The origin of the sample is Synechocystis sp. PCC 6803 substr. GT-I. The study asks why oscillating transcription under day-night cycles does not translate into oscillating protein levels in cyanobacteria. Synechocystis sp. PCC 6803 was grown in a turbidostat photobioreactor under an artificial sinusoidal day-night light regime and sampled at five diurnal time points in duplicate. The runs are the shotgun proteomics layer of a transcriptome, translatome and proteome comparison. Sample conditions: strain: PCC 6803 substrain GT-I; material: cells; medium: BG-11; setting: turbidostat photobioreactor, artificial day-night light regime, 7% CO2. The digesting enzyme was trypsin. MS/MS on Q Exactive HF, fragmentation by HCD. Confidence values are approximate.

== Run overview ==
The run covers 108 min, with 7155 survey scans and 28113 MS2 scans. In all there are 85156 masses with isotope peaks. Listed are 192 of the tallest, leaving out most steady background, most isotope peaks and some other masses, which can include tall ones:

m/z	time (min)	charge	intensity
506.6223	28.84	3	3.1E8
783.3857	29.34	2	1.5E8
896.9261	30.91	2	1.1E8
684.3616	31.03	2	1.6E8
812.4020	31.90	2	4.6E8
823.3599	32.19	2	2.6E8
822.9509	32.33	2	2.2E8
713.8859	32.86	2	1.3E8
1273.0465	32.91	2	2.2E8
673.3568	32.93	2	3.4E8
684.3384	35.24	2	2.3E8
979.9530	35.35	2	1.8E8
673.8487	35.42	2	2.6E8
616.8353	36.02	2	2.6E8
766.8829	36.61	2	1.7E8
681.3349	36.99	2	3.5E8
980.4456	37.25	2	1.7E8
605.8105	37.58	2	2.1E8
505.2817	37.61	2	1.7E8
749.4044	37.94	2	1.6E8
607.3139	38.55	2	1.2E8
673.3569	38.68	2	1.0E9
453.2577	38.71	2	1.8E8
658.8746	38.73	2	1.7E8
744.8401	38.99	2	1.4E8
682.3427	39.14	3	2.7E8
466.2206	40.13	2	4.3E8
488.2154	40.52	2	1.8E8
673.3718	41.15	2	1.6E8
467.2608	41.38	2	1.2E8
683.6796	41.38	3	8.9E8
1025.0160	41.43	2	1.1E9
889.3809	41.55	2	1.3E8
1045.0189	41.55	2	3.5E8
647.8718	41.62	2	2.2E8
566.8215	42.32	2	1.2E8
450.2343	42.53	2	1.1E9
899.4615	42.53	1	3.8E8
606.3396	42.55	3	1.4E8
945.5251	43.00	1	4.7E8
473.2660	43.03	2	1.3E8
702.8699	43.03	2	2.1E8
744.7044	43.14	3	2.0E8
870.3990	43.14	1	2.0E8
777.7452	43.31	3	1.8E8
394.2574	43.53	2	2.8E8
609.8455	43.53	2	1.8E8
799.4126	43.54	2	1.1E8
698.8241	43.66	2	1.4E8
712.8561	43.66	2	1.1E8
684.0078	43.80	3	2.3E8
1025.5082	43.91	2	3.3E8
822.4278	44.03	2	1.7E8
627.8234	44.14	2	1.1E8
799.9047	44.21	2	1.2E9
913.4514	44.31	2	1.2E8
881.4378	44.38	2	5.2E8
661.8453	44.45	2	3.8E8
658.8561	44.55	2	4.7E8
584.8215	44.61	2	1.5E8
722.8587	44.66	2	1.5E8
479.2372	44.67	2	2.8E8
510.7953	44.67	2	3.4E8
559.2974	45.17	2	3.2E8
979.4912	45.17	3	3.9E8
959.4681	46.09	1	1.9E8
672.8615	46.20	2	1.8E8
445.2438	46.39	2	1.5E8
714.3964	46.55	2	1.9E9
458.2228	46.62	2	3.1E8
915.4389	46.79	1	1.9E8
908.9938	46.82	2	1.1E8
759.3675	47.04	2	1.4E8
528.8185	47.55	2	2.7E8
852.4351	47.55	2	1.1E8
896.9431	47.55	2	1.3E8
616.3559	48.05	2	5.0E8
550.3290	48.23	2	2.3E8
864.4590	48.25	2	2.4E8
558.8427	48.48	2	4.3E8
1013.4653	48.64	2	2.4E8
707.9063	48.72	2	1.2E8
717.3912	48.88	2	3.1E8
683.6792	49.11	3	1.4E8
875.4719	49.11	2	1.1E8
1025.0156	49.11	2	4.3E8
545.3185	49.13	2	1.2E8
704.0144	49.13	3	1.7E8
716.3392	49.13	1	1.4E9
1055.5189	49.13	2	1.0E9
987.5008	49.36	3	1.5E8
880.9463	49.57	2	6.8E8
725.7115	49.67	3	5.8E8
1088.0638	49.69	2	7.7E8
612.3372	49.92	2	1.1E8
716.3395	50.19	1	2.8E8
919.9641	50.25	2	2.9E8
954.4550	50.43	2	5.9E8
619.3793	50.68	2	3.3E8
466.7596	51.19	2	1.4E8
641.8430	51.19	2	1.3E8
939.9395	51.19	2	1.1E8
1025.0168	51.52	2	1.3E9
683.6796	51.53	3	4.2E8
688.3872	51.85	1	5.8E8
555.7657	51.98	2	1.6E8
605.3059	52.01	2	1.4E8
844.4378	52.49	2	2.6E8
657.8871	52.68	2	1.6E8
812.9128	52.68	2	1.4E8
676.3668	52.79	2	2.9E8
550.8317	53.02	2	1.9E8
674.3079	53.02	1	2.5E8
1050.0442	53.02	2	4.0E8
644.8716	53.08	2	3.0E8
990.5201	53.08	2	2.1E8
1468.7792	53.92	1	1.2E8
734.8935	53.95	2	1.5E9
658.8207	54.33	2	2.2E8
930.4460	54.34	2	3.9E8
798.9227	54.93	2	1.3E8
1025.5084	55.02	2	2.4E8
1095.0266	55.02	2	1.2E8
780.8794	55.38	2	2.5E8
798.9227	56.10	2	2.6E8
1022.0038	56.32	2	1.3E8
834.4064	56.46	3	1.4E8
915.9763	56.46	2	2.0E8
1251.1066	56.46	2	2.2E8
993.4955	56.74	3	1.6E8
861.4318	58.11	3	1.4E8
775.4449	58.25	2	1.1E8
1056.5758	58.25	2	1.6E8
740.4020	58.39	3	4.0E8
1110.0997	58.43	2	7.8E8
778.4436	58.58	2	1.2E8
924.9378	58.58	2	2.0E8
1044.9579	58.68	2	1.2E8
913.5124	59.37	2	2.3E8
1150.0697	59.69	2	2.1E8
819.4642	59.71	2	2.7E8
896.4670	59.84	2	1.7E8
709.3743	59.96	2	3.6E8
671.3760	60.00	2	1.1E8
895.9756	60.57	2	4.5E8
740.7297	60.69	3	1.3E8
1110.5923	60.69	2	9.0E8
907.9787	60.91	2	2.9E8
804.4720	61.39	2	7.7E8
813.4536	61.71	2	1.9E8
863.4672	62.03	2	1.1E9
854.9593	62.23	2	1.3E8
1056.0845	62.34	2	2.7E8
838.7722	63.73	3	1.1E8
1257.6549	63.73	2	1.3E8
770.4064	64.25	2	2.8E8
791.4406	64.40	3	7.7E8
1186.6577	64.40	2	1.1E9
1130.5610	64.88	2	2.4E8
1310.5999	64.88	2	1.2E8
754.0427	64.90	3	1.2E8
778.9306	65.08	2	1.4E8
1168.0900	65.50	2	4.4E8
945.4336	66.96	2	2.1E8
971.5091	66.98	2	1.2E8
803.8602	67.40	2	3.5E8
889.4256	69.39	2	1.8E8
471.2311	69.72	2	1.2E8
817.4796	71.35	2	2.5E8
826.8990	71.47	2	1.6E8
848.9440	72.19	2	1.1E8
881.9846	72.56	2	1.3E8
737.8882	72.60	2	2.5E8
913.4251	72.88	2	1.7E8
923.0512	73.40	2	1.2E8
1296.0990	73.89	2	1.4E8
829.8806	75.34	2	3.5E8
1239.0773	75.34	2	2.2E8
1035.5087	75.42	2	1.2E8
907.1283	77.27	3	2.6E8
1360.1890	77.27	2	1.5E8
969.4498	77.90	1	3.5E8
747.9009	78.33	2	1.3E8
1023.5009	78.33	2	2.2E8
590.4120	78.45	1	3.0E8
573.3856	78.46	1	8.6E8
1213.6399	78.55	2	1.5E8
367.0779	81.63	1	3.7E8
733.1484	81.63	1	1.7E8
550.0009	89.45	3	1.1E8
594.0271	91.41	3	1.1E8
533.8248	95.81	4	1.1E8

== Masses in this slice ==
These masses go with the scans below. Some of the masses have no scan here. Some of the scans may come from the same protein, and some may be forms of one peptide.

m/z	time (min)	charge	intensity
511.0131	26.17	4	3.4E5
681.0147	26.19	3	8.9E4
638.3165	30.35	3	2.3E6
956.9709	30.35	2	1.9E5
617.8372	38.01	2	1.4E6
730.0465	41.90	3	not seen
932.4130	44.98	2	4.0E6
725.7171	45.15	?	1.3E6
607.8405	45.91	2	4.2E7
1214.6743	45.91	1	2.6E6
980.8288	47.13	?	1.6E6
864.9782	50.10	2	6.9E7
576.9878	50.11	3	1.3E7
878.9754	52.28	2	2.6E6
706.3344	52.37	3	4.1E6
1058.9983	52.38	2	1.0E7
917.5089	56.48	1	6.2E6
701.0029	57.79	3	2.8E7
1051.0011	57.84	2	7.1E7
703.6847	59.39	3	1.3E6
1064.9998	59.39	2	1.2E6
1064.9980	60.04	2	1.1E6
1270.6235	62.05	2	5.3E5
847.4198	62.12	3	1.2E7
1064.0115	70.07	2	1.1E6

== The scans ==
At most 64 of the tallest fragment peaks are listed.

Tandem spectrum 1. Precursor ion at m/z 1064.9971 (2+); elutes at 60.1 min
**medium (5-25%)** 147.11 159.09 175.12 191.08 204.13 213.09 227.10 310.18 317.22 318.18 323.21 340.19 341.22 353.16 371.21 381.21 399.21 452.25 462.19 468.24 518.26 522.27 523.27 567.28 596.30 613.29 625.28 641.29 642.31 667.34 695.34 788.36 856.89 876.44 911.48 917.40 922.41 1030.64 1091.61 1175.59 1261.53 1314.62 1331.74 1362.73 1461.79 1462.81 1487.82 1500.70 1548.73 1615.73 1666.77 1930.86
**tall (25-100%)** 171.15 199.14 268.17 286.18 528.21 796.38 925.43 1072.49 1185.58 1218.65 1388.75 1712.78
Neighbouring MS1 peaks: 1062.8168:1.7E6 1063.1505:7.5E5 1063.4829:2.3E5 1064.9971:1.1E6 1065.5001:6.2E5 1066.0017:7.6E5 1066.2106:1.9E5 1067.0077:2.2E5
Best match: VVSMPS[+27.9949]WELFETQDAAYK (0.90)
From: Transketolase (tktA, P73282)
Fragment ions:
1712.78	y14
286.18	b3
268.17	b3-H2O
1072.49	y9
1185.58	y10
199.14	b2
171.15	a2
925.43	y8
796.38	y7
528.21	PS[+27.9949]WE internal
1314.62	y11
856.89	y14^2+
641.29	PS[+27.9949]WEL internal
452.25	y4
310.18	y2
1615.73	y13
1930.86	y16
567.28	y5
1500.70	y12
381.21	y3
695.34	y6
788.36	PS[+27.9949]WELF internal
147.11	y1
399.21	b4-H2O
922.41	y15^2+
159.09	imm W
213.09	PS[+27.9949] internal

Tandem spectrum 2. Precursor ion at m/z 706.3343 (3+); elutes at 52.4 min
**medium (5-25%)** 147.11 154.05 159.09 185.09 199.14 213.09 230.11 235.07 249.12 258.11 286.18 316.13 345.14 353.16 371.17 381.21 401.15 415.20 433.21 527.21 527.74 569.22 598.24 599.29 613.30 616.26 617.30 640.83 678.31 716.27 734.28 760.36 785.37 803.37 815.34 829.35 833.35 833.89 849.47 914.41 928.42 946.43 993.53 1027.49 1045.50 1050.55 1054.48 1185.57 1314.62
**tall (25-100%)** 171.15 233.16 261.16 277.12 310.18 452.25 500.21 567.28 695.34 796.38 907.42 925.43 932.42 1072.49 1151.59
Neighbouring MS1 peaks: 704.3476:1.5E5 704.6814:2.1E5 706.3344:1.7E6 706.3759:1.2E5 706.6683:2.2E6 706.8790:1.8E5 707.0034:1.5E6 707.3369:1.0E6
Relative to scan 1, this peptide measures about 12.00 Da lighter. Recurring here: that scan's y4, y5, y6, y7, y8, y9, y10 and y11.
Best match: VVSM[+15.9949]PSWELFETQDAAYK (0.99)
From: Transketolase (tktA, P73282)
Fragment ions:
796.38	y7
925.43	y8
1072.49	y9
233.16	LF-CO internal
171.15	a2
932.42	b8
500.21	PSWE internal
310.18	y2
695.34	y6
567.28	y5
907.42	y8-H2O
277.12	FE internal
452.25	y4
261.16	LF internal
199.14	b2
381.21	y3
147.11	y1
249.12	FE-CO internal
1045.50	b9
159.09	imm W
803.37	b7
1185.57	y10
433.21	b4
678.31	y6-NH3
613.30	PSWEL internal
235.07	SM[+15.9949] internal
415.20	b4-H2O
1054.48	y9-H2O
914.41	b8-H2O
527.74	y9-H2O^2+
316.13	WE internal
599.29	b6-H2O
785.37	b7-H2O
617.30	b6
258.11	DAA internal
1027.49	b9-H2O
345.14	TQD internal
185.09	PS internal
833.89	y14-H2O^2+
371.17	PSW internal
1314.62	y11
353.16	PSW-H2O internal
286.18	b3
230.11	TQ internal
760.36	PSWELF internal

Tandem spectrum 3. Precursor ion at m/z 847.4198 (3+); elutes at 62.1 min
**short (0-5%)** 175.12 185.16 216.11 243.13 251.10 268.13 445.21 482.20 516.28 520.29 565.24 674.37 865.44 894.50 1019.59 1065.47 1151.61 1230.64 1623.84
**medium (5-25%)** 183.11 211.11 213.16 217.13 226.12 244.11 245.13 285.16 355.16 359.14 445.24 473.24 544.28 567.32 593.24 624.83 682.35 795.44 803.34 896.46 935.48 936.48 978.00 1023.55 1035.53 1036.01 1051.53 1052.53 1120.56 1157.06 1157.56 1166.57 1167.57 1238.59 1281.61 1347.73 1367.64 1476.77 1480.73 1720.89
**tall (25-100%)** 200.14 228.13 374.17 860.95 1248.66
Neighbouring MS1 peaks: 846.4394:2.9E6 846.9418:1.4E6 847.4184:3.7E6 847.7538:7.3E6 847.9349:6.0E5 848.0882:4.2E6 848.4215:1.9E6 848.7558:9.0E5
Best match: NLGWDYAPFEVPQEVLDYTRK (0.99)
From: Transketolase (tktA, P73282)
Fragment ions:
1248.66	y10
200.14	a2
228.13	b2
860.95	y14^2+
374.17	PFE internal
1720.89	y14
473.24	PFEV internal
624.83	y10^2+
285.16	b3
896.46	y15^2+
567.32	y4
1347.73	y11
1157.56	y19^2+ isotope
359.14	GWD internal
245.13	PF internal
795.44	y6
226.12	PQ internal
213.16	VL internal
682.35	y5
803.34	b7-NH3
211.11	b2-NH3
1023.55	y8
978.00	y16^2+
244.11	GW internal
355.16	PQE internal
1157.06	y19^2+
217.13	PF-CO internal
1476.77	y12
894.50	y7
445.21	APFE internal
674.37	y11^2+
216.11	GW-CO internal
1230.64	y10-H2O
1151.61	y9
185.16	VL-CO internal
1623.84	y13
268.13	b3-NH3

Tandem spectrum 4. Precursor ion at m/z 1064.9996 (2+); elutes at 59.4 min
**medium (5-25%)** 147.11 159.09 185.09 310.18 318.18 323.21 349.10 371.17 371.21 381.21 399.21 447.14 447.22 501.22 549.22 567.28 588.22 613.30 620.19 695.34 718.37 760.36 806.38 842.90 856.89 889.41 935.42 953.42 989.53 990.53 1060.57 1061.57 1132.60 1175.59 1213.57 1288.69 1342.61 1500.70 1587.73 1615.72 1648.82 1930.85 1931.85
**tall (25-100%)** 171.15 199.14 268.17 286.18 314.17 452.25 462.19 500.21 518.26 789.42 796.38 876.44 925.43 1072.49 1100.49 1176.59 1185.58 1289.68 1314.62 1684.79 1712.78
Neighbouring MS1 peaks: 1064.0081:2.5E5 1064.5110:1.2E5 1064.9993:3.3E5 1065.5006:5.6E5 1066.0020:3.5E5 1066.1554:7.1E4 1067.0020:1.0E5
The same precursor as scan 1. Recurring here: that scan's y9, y10, y11, y12, y13, y14, y14^2+ and y16.
Best match: VVSMPS[+27.9949]WELFETQDAAYK (0.90)
From: Transketolase (tktA, P73282)
Fragment ions:
268.17	b3-H2O
286.18	b3
199.14	b2
1712.78	y14
1072.49	y9
171.15	a2
1185.58	y10
1314.62	y11
796.38	y7
925.43	y8
452.25	y4
310.18	y2
159.09	imm W
856.89	y14^2+
1931.85	y16 isotope
1500.70	y12
147.11	y1
399.21	b4-H2O
567.28	y5
381.21	y3
1615.72	y13
1930.85	y16
695.34	y6

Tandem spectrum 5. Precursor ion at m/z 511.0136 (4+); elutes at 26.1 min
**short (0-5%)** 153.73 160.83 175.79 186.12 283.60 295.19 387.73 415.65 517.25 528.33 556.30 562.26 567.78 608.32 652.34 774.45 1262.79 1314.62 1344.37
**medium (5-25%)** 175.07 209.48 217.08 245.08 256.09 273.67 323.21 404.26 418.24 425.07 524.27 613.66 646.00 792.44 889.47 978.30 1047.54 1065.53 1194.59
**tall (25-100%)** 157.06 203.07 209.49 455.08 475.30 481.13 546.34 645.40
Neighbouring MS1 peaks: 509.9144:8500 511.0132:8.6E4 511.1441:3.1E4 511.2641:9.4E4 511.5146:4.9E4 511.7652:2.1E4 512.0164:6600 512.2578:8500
Best match: SDTAGIHGAALGTDEVAATRK (0.90)
From: Transketolase (tktA, P73282)
Fragment ions:
546.34	y5
475.30	y4
203.07	b2
645.40	y6
175.07	a2
889.47	y8
323.21	y6^2+
273.67	y5^2+
524.27	y10^2+
404.26	y3
245.08	DE internal
1047.54	y10
217.08	DT internal
613.66	y19^3+
774.45	y7
567.78	b13-H2O^2+
387.73	y7^2+
517.25	b12-H2O^2+
528.33	y5-H2O
556.30	y17^3+

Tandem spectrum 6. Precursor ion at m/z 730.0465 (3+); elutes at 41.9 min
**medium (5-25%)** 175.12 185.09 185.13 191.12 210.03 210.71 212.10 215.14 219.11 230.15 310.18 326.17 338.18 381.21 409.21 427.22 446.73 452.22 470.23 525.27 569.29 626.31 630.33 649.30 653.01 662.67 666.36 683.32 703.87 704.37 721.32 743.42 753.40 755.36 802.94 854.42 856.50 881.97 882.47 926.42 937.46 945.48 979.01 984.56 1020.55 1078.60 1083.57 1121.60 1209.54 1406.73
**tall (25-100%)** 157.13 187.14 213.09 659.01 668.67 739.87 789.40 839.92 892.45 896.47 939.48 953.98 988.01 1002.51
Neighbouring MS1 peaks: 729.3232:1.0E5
Best match: AIPN[+0.9840]LTVIRPADGNETSGAYK (0.99)
From: Transketolase (tktA, P73282)
Fragment ions:
1002.51	y19^2+
839.92	y16^2+
953.98	y18^2+
668.67	y19^3+
896.47	y17^2+
157.13	a2
739.87	y14^2+
789.40	y15^2+
326.17	IPN[+0.9840] internal
310.18	y2
926.42	y9
755.36	y7
185.13	b2
683.32	y13^2+
626.31	y6
1209.54	y12
427.22	PN[+0.9840]LT internal
525.27	y5
381.21	y3

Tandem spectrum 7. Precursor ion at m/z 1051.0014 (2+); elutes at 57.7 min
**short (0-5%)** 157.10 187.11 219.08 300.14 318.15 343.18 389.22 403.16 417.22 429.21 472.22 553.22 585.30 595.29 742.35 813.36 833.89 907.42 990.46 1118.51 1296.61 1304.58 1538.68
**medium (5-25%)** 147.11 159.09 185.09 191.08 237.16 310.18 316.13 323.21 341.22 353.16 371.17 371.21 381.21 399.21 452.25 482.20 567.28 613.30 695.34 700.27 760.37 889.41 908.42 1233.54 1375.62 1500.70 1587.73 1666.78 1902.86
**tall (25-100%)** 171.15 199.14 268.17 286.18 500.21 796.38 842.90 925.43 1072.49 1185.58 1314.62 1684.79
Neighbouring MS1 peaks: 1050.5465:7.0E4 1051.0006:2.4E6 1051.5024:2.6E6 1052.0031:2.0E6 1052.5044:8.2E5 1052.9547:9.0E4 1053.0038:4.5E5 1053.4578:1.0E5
Compared with scan 2, this peptide measures about 15.99 Da lighter. Shared peaks include that scan's y4, y5, y6, y7, y8, y9, y10 and y11. Shifted by that mass: scan 2's b4 to 417.22.
Best match: VVSMPSWELFETQDAAYK (0.99)
From: Transketolase (tktA, P73282)
Fragment ions:
286.18	b3
1684.79	y14
268.17	b3-H2O
1072.49	y9
199.14	b2
1185.58	y10
925.43	y8
171.15	a2
1314.62	y11
842.90	y14^2+
796.38	y7
500.21	PSWE internal
613.30	PSWEL internal
1587.73	y13
1500.70	y12
452.25	y4
310.18	y2
399.21	b4-H2O
381.21	y3
695.34	y6
1902.86	y16
567.28	y5
185.09	PS internal
159.09	imm W
353.16	PSW-H2O internal
760.37	PSWELF internal
908.42	y15^2+
371.17	PSW internal
316.13	WE internal
147.11	y1
1666.78	y14-H2O
191.08	SM-CO internal
833.89	y14-H2O^2+
389.22	a4
907.42	y8-H2O
1296.61	y11-H2O
219.08	SM internal
157.10	PS-CO internal
417.22	b4
300.14	VSM-H2O internal
403.16	SWE internal
187.11	VS internal
429.21	WEL internal
318.15	VSM internal

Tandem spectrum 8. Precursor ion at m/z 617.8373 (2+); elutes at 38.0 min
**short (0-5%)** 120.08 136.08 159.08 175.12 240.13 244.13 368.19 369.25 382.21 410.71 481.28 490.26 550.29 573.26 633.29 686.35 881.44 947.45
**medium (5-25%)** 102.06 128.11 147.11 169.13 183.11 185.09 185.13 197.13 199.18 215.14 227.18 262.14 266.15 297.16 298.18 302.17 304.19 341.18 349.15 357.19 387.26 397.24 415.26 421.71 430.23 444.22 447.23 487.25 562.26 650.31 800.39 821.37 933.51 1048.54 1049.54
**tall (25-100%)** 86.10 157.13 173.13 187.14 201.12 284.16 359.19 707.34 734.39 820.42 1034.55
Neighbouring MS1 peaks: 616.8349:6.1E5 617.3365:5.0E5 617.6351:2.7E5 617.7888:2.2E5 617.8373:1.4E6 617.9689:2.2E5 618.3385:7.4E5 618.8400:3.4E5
Best match: VTTIIGYGAPN[+0.9840]K (0.99)
From: Transketolase (tktA, P73282)
Fragment ions:
359.19	y3
707.34	y7
820.42	y8
284.16	b3-H2O
86.10	imm L/I
173.13	a2
187.14	TI-CO internal
201.12	b2
1034.55	y10
341.18	y3-H2O
397.24	b4-H2O
487.25	y5
933.51	y9
262.14	y2
215.14	TI internal
183.11	b2-H2O
199.18	II-CO internal
302.17	b3
650.31	y6
197.13	TI-H2O internal
415.26	b4
349.15	GYGA internal
227.18	II internal
147.11	y1
430.23	y4
387.26	a4
633.29	y6-NH3
244.13	y2-H2O
136.08	imm Y
410.71	y8^2+

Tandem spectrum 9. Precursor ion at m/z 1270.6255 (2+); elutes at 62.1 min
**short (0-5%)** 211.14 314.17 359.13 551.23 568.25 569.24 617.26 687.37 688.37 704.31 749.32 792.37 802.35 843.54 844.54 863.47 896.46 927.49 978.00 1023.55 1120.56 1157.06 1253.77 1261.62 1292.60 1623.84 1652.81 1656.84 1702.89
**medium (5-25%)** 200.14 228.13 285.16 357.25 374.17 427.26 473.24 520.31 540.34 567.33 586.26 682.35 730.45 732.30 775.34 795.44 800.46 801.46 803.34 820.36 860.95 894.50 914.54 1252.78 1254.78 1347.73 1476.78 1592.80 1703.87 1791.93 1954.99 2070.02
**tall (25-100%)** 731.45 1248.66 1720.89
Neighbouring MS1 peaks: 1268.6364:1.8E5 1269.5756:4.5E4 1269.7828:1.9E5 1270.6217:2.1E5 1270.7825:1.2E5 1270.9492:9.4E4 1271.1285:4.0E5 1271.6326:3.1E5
Same neutral mass as scan 3, at another charge and at about the same time. The peaks in common include that scan's y11, y12, y13, y14, y14^2+, y15^2+, y16^2+ and y19^2+.
Best match: NLGWDYAPFEVPQEVLDYTRK (0.99)
From: Transketolase (tktA, P73282)
Fragment ions:
1720.89	y14
1248.66	y10
803.34	b7-NH3
1791.93	y15
567.33	y4
228.13	b2
1347.73	y11
820.36	b7
1954.99	y16
285.16	b3
2070.02	y17
860.95	y14^2+
1476.78	y12
200.14	a2
795.44	y6
586.26	b5
682.35	y5
732.30	b6-NH3
894.50	y7
374.17	PFE internal
1703.87	y14-NH3
473.24	PFEV internal
1292.60	b11
749.32	b6
569.24	b5-NH3
359.13	GWD internal
792.37	a7
1623.84	y13
1702.89	y14-H2O
1023.55	y8
896.46	y15^2+
1261.62	p-H2O^2+
568.25	b5-H2O
1157.06	y19^2+
802.35	b7-H2O
978.00	y16^2+

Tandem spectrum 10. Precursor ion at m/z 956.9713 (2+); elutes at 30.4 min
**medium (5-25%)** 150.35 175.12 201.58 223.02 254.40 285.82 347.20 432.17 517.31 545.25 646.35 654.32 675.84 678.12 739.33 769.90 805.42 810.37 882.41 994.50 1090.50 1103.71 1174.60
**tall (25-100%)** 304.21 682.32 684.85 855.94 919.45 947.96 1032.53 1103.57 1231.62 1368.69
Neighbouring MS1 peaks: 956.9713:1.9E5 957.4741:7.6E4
Compared with scan 5, this peptide measures about 128.10 Da lighter. Shifted by that mass: that scan's y4 to 347.20 (y3 here), y6 to 517.31 (y5 here), y7 to 646.35 (y6 here), y10 to 919.45 (y9 here).
Best match: SDTAGIHGAALGTDEVAATR (0.99)
From: Transketolase (tktA, P73282)
Fragment ions:
1231.62	y13
684.85	y14^2+
1368.69	y14
919.45	y9
682.32	b7
1103.57	y11
855.94	y18^2+
947.96	p-H2O^2+
1032.53	y10
432.17	b5
1174.60	y12
739.33	b8
646.35	y6
517.31	y5
654.32	a7
545.25	b6
769.90	y16^2+
994.50	b11
347.20	y3
805.42	y17^2+
810.37	b9
175.12	y1
675.84	y14-H2O^2+

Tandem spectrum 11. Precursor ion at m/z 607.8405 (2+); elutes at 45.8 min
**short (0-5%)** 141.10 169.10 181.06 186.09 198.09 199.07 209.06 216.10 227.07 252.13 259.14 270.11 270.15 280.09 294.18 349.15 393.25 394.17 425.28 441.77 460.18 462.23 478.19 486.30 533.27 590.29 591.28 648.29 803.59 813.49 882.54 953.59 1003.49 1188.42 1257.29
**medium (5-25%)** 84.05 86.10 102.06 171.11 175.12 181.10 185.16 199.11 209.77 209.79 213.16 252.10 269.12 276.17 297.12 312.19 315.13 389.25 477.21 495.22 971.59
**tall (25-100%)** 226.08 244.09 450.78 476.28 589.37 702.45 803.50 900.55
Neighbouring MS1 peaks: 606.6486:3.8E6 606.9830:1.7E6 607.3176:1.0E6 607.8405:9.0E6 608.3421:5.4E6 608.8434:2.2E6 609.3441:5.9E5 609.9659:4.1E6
Best match: ENAPTLLSLTR (0.99)
From: Transketolase (tktA, P73282)
Fragment ions:
900.55	y8
589.37	y5
226.08	b2-H2O
244.09	b2
476.28	y4
450.78	y8^2+
702.45	y6
803.50	y7
971.59	y9
297.12	b3-H2O
199.11	PT internal
315.13	b3
86.10	imm L/I
181.10	PT-H2O internal
171.11	PT-CO internal
102.06	a1
175.12	y1
276.17	y2
495.22	b5-H2O
389.25	y3
84.05	imm E-H2O
312.19	PTL internal
882.54	y8-H2O
294.18	PTL-H2O internal
486.30	y9^2+
252.13	APT-H2O internal
227.07	b2-NH3
216.10	a2
394.17	b4-H2O
393.25	y7-H2O^2+
186.09	NA internal
441.77	y8-H2O^2+
259.14	y2-NH3
141.10	AP-CO internal
270.15	APT internal
425.28	PTLL internal
169.10	AP internal

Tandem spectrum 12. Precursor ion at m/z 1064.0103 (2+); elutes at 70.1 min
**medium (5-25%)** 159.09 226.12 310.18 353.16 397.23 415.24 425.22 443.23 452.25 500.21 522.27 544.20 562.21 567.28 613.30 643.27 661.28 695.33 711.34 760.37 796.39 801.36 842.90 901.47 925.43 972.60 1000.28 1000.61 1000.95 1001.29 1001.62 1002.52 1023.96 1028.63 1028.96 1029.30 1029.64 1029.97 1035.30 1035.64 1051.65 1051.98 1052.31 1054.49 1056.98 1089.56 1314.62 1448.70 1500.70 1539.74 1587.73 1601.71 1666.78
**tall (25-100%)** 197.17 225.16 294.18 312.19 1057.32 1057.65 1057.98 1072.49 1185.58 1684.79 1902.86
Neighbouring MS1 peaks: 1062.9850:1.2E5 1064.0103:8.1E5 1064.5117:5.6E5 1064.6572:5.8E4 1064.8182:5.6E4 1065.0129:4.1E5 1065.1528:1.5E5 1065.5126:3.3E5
Against scan 7, this peptide measures about 26.02 Da heavier. Shared peaks include that scan's y9, y10, y11, y12, y13, y14, y14^2+ and y16. Moved by the same mass: that scan's b2 to 225.16, b3 to 312.19, b4 to 443.23.
Best match: [+26.0157]-VVSMPSWELFETQDAAYK (0.85); or something else (0.15)
From: Transketolase (tktA, P73282)
Fragment ions:
312.19	b3
1684.79	y14
294.18	b3-H2O
197.17	a2
225.16	b2
1072.49	y9
1185.58	y10
1902.86	y16
1314.62	y11
925.43	y8
500.21	PSWE internal
796.39	y7
425.22	b4-H2O
842.90	y14^2+
613.30	PSWEL internal
1587.73	y13
1500.70	y12
443.23	b4
310.18	y2
567.28	y5
695.33	y6
452.25	y4
1666.78	y14-H2O
415.24	a4
159.09	imm W
760.37	PSWELF internal

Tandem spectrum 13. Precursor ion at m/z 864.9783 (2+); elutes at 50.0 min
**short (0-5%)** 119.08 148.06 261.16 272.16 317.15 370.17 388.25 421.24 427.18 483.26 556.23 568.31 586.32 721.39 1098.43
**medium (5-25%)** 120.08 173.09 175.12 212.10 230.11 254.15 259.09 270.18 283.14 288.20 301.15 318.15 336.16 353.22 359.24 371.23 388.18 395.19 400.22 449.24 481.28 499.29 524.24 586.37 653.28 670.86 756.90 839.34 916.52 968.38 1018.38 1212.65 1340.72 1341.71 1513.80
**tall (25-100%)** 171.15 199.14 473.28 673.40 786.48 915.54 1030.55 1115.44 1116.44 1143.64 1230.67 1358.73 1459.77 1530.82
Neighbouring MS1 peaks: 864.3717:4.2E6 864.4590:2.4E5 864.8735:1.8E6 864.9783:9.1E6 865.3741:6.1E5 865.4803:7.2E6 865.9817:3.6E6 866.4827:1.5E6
Best match: VVATQSLDELSINAIR (0.99)
From: Transketolase (tktA, P73282)
Fragment ions:
1230.67	y11
1030.55	y9
199.14	b2
673.40	y6
171.15	a2
1143.64	y10
786.48	y7
1530.82	y14
1358.73	y12
1459.77	y13
473.28	y4
270.18	b3
1341.71	y12-NH3
230.11	TQ internal
175.12	y1
586.37	y5
371.23	b4
173.09	AT internal
359.24	y3
283.14	ATQ-H2O internal
353.22	b4-H2O
756.90	y14-H2O^2+
670.86	y12-H2O^2+
1340.72	y12-H2O
1212.65	y11-H2O
254.15	VAT-H2O internal
388.18	ATQS internal
288.20	y2
301.15	ATQ internal
1513.80	y14-NH3
400.22	VATQ internal
499.29	b5
212.10	TQ-H2O internal
481.28	b5-H2O
568.31	b6-H2O
317.15	TQS internal
721.39	y13-H2O^2+
272.16	VAT internal
586.32	b6
Probable second peptide in the scan: STFLYPPAEEEGEEE (2+), giving y1 148.06, b3 336.16, b4 449.24, y9 1018.38, y10 1115.44

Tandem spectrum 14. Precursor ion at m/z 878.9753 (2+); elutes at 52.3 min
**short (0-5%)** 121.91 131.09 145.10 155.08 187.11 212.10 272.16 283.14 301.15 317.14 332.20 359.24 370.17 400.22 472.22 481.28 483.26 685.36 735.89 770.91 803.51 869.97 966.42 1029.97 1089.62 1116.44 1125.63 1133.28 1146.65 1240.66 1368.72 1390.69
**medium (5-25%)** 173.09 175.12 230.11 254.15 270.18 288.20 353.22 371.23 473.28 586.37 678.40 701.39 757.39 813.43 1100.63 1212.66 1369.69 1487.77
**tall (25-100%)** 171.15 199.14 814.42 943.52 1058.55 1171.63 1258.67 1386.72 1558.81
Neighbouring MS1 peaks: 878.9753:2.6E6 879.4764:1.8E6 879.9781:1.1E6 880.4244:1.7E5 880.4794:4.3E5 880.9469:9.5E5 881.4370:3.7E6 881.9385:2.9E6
Against scan 13, the neutral mass is about 27.99 Da heavier. The peaks in common include that scan's b2, b3, b4, y1, y2, y3, y4 and y5. Shifted by that mass: that scan's y6 to 701.39, y9 to 1058.55, y10 to 1171.63, y11 to 1258.67, y12 to 1386.72.
Best match: VVATQSLDELS[+27.9949]INAIR (0.90)
From: Transketolase (tktA, P73282)
Fragment ions:
1258.67	y11
814.42	b8
1058.55	y9
199.14	b2
171.15	a2
943.52	y8
1171.63	y10
1386.72	y12
1558.81	y14
701.39	y6
270.18	b3
175.12	y1
473.28	y4
1487.77	y13
1369.69	y12-NH3
230.11	TQ internal
173.09	AT internal
353.22	b4-H2O
254.15	VAT-H2O internal
586.37	y5
288.20	y2
371.23	b4
481.28	b5-H2O
869.97	p-H2O^2+
272.16	VAT internal
359.24	y3
1240.66	y11-H2O
317.14	TQS internal
145.10	AT-CO internal
283.14	ATQ-H2O internal
770.91	y14-H2O^2+
301.15	ATQ internal
1368.72	y12-H2O
212.10	TQ-H2O internal
400.22	VATQ internal
155.08	AT-H2O internal

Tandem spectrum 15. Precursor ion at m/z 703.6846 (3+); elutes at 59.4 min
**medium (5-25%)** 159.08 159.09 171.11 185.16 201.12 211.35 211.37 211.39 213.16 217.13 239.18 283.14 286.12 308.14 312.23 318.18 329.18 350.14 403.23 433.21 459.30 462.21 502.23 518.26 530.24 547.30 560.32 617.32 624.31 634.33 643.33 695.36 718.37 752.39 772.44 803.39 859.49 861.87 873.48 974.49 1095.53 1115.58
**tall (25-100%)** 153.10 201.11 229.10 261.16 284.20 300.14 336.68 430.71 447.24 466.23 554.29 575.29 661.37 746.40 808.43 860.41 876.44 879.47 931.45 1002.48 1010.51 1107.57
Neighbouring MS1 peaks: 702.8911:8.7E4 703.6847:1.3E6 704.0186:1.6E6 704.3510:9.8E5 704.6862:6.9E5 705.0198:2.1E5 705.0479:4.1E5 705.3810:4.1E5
Best match: [+26.0157]-SGHPGLPMGAAPMAFTLWNK (0.75); or something else (0.25)
From: Transketolase (tktA, P73282), if the peptide is right
Fragment ions:
1002.48	b11
575.29	b6
931.45	b10
1107.57	y9
860.41	b9
430.71	b9^2+
879.47	y7
554.29	y9^2+
201.11	PM-CO internal
229.10	PM internal
447.24	y3
261.16	y2
466.23	b10^2+
1010.51	y8
300.14	APM internal
808.43	y6
336.68	b7^2+
560.32	y4
171.11	GL internal
308.14	b3
159.09	imm W
547.30	a6
286.12	PMG internal
974.49	a11
462.21	b5
803.39	b8

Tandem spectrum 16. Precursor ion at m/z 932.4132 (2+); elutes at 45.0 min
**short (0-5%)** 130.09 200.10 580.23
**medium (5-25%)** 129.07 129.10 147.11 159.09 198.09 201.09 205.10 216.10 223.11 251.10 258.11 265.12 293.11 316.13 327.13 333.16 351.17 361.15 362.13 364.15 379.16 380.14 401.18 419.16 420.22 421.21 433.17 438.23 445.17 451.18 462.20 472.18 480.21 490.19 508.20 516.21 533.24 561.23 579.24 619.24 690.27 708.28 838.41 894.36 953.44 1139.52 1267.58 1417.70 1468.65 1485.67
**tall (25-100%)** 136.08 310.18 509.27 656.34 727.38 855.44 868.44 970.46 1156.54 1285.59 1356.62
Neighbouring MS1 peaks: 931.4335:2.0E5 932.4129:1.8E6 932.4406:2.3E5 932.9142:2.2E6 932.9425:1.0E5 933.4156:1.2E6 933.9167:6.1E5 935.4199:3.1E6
Best match: GASYEAEWN[+0.9840]QAFAQYK (0.98)
From: Transketolase (tktA, P73282)
Fragment ions:
970.46	y8
1156.54	y9
1356.62	y11
136.08	imm Y
509.27	y4
727.38	y6
1285.59	y10
855.44	y7
310.18	y2
656.34	y5
223.11	SY-CO internal
216.10	b3
490.19	b5-H2O
251.10	SY internal
438.23	y3
293.11	YE internal
1485.67	y12
361.15	b4-H2O
380.14	SYE internal
351.17	a4
838.41	y7-NH3
364.15	YEA internal
147.11	y1
420.22	y3-H2O
561.23	b6-H2O
421.21	y3-NH3
462.20	N[+0.9840]QAF internal
690.27	b7-H2O
508.20	b5
1267.58	y10-H2O
579.24	b6
198.09	b3-H2O
201.09	EA internal
1139.52	y9-NH3
708.28	b7
480.21	a5
265.12	YE-CO internal
894.36	b8
451.18	ASYE internal
129.10	y1-H2O
362.13	SYE-H2O internal
159.09	imm W
129.07	b2
379.16	b4
516.21	EAEW internal
953.44	y8-NH3
316.13	EW internal
130.09	y1-NH3
200.10	QA internal

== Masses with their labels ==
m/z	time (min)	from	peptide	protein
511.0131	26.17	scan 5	SDTAGIHGAALGTDEVAATRK	tktA
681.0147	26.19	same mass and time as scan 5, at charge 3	SDTAGIHGAALGTDEVAATRK	tktA
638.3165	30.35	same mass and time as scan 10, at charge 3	SDTAGIHGAALGTDEVAATR	tktA
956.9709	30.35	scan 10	SDTAGIHGAALGTDEVAATR	tktA
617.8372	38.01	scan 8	VTTIIGYGAPN[+0.9840]K	tktA
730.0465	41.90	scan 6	AIPN[+0.9840]LTVIRPADGNETSGAYK	tktA
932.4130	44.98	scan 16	GASYEAEWN[+0.9840]QAFAQYK	tktA
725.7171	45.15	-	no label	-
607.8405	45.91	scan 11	ENAPTLLSLTR	tktA
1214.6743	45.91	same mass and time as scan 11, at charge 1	ENAPTLLSLTR	tktA
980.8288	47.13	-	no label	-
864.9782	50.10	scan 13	VVATQSLDELSINAIR	tktA
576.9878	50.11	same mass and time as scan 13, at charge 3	VVATQSLDELSINAIR	tktA
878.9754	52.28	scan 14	VVATQSLDELS[+27.9949]INAIR	tktA
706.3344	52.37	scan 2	VVSM[+15.9949]PSWELFETQDAAYK	tktA
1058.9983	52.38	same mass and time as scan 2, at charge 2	VVSM[+15.9949]PSWELFETQDAAYK	tktA
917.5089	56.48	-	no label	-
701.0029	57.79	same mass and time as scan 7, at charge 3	VVSMPSWELFETQDAAYK	tktA
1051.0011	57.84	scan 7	VVSMPSWELFETQDAAYK	tktA
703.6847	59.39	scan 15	[+26.0157]-SGHPGLPMGAAPMAFTLWNK (uncertain)	tktA, if the peptide is right
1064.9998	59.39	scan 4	VVSMPS[+27.9949]WELFETQDAAYK	tktA
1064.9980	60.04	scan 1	VVSMPS[+27.9949]WELFETQDAAYK	tktA
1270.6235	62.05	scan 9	NLGWDYAPFEVPQEVLDYTRK	tktA
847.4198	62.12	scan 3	NLGWDYAPFEVPQEVLDYTRK	tktA
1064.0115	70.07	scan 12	[+26.0157]-VVSMPSWELFETQDAAYK	tktA

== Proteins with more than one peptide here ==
- Scans 1, 2, 3, 4, 5, 6, 7, 8, 9, 10, 11, 12, 13, 14 and 16: 9 peptides of Transketolase (tktA, P73282). These scans cover residues 2-17, 250-303, 308-323, 490-510, 518-528 and 586-603 of its 670 residues. Scan 15 may belong here too.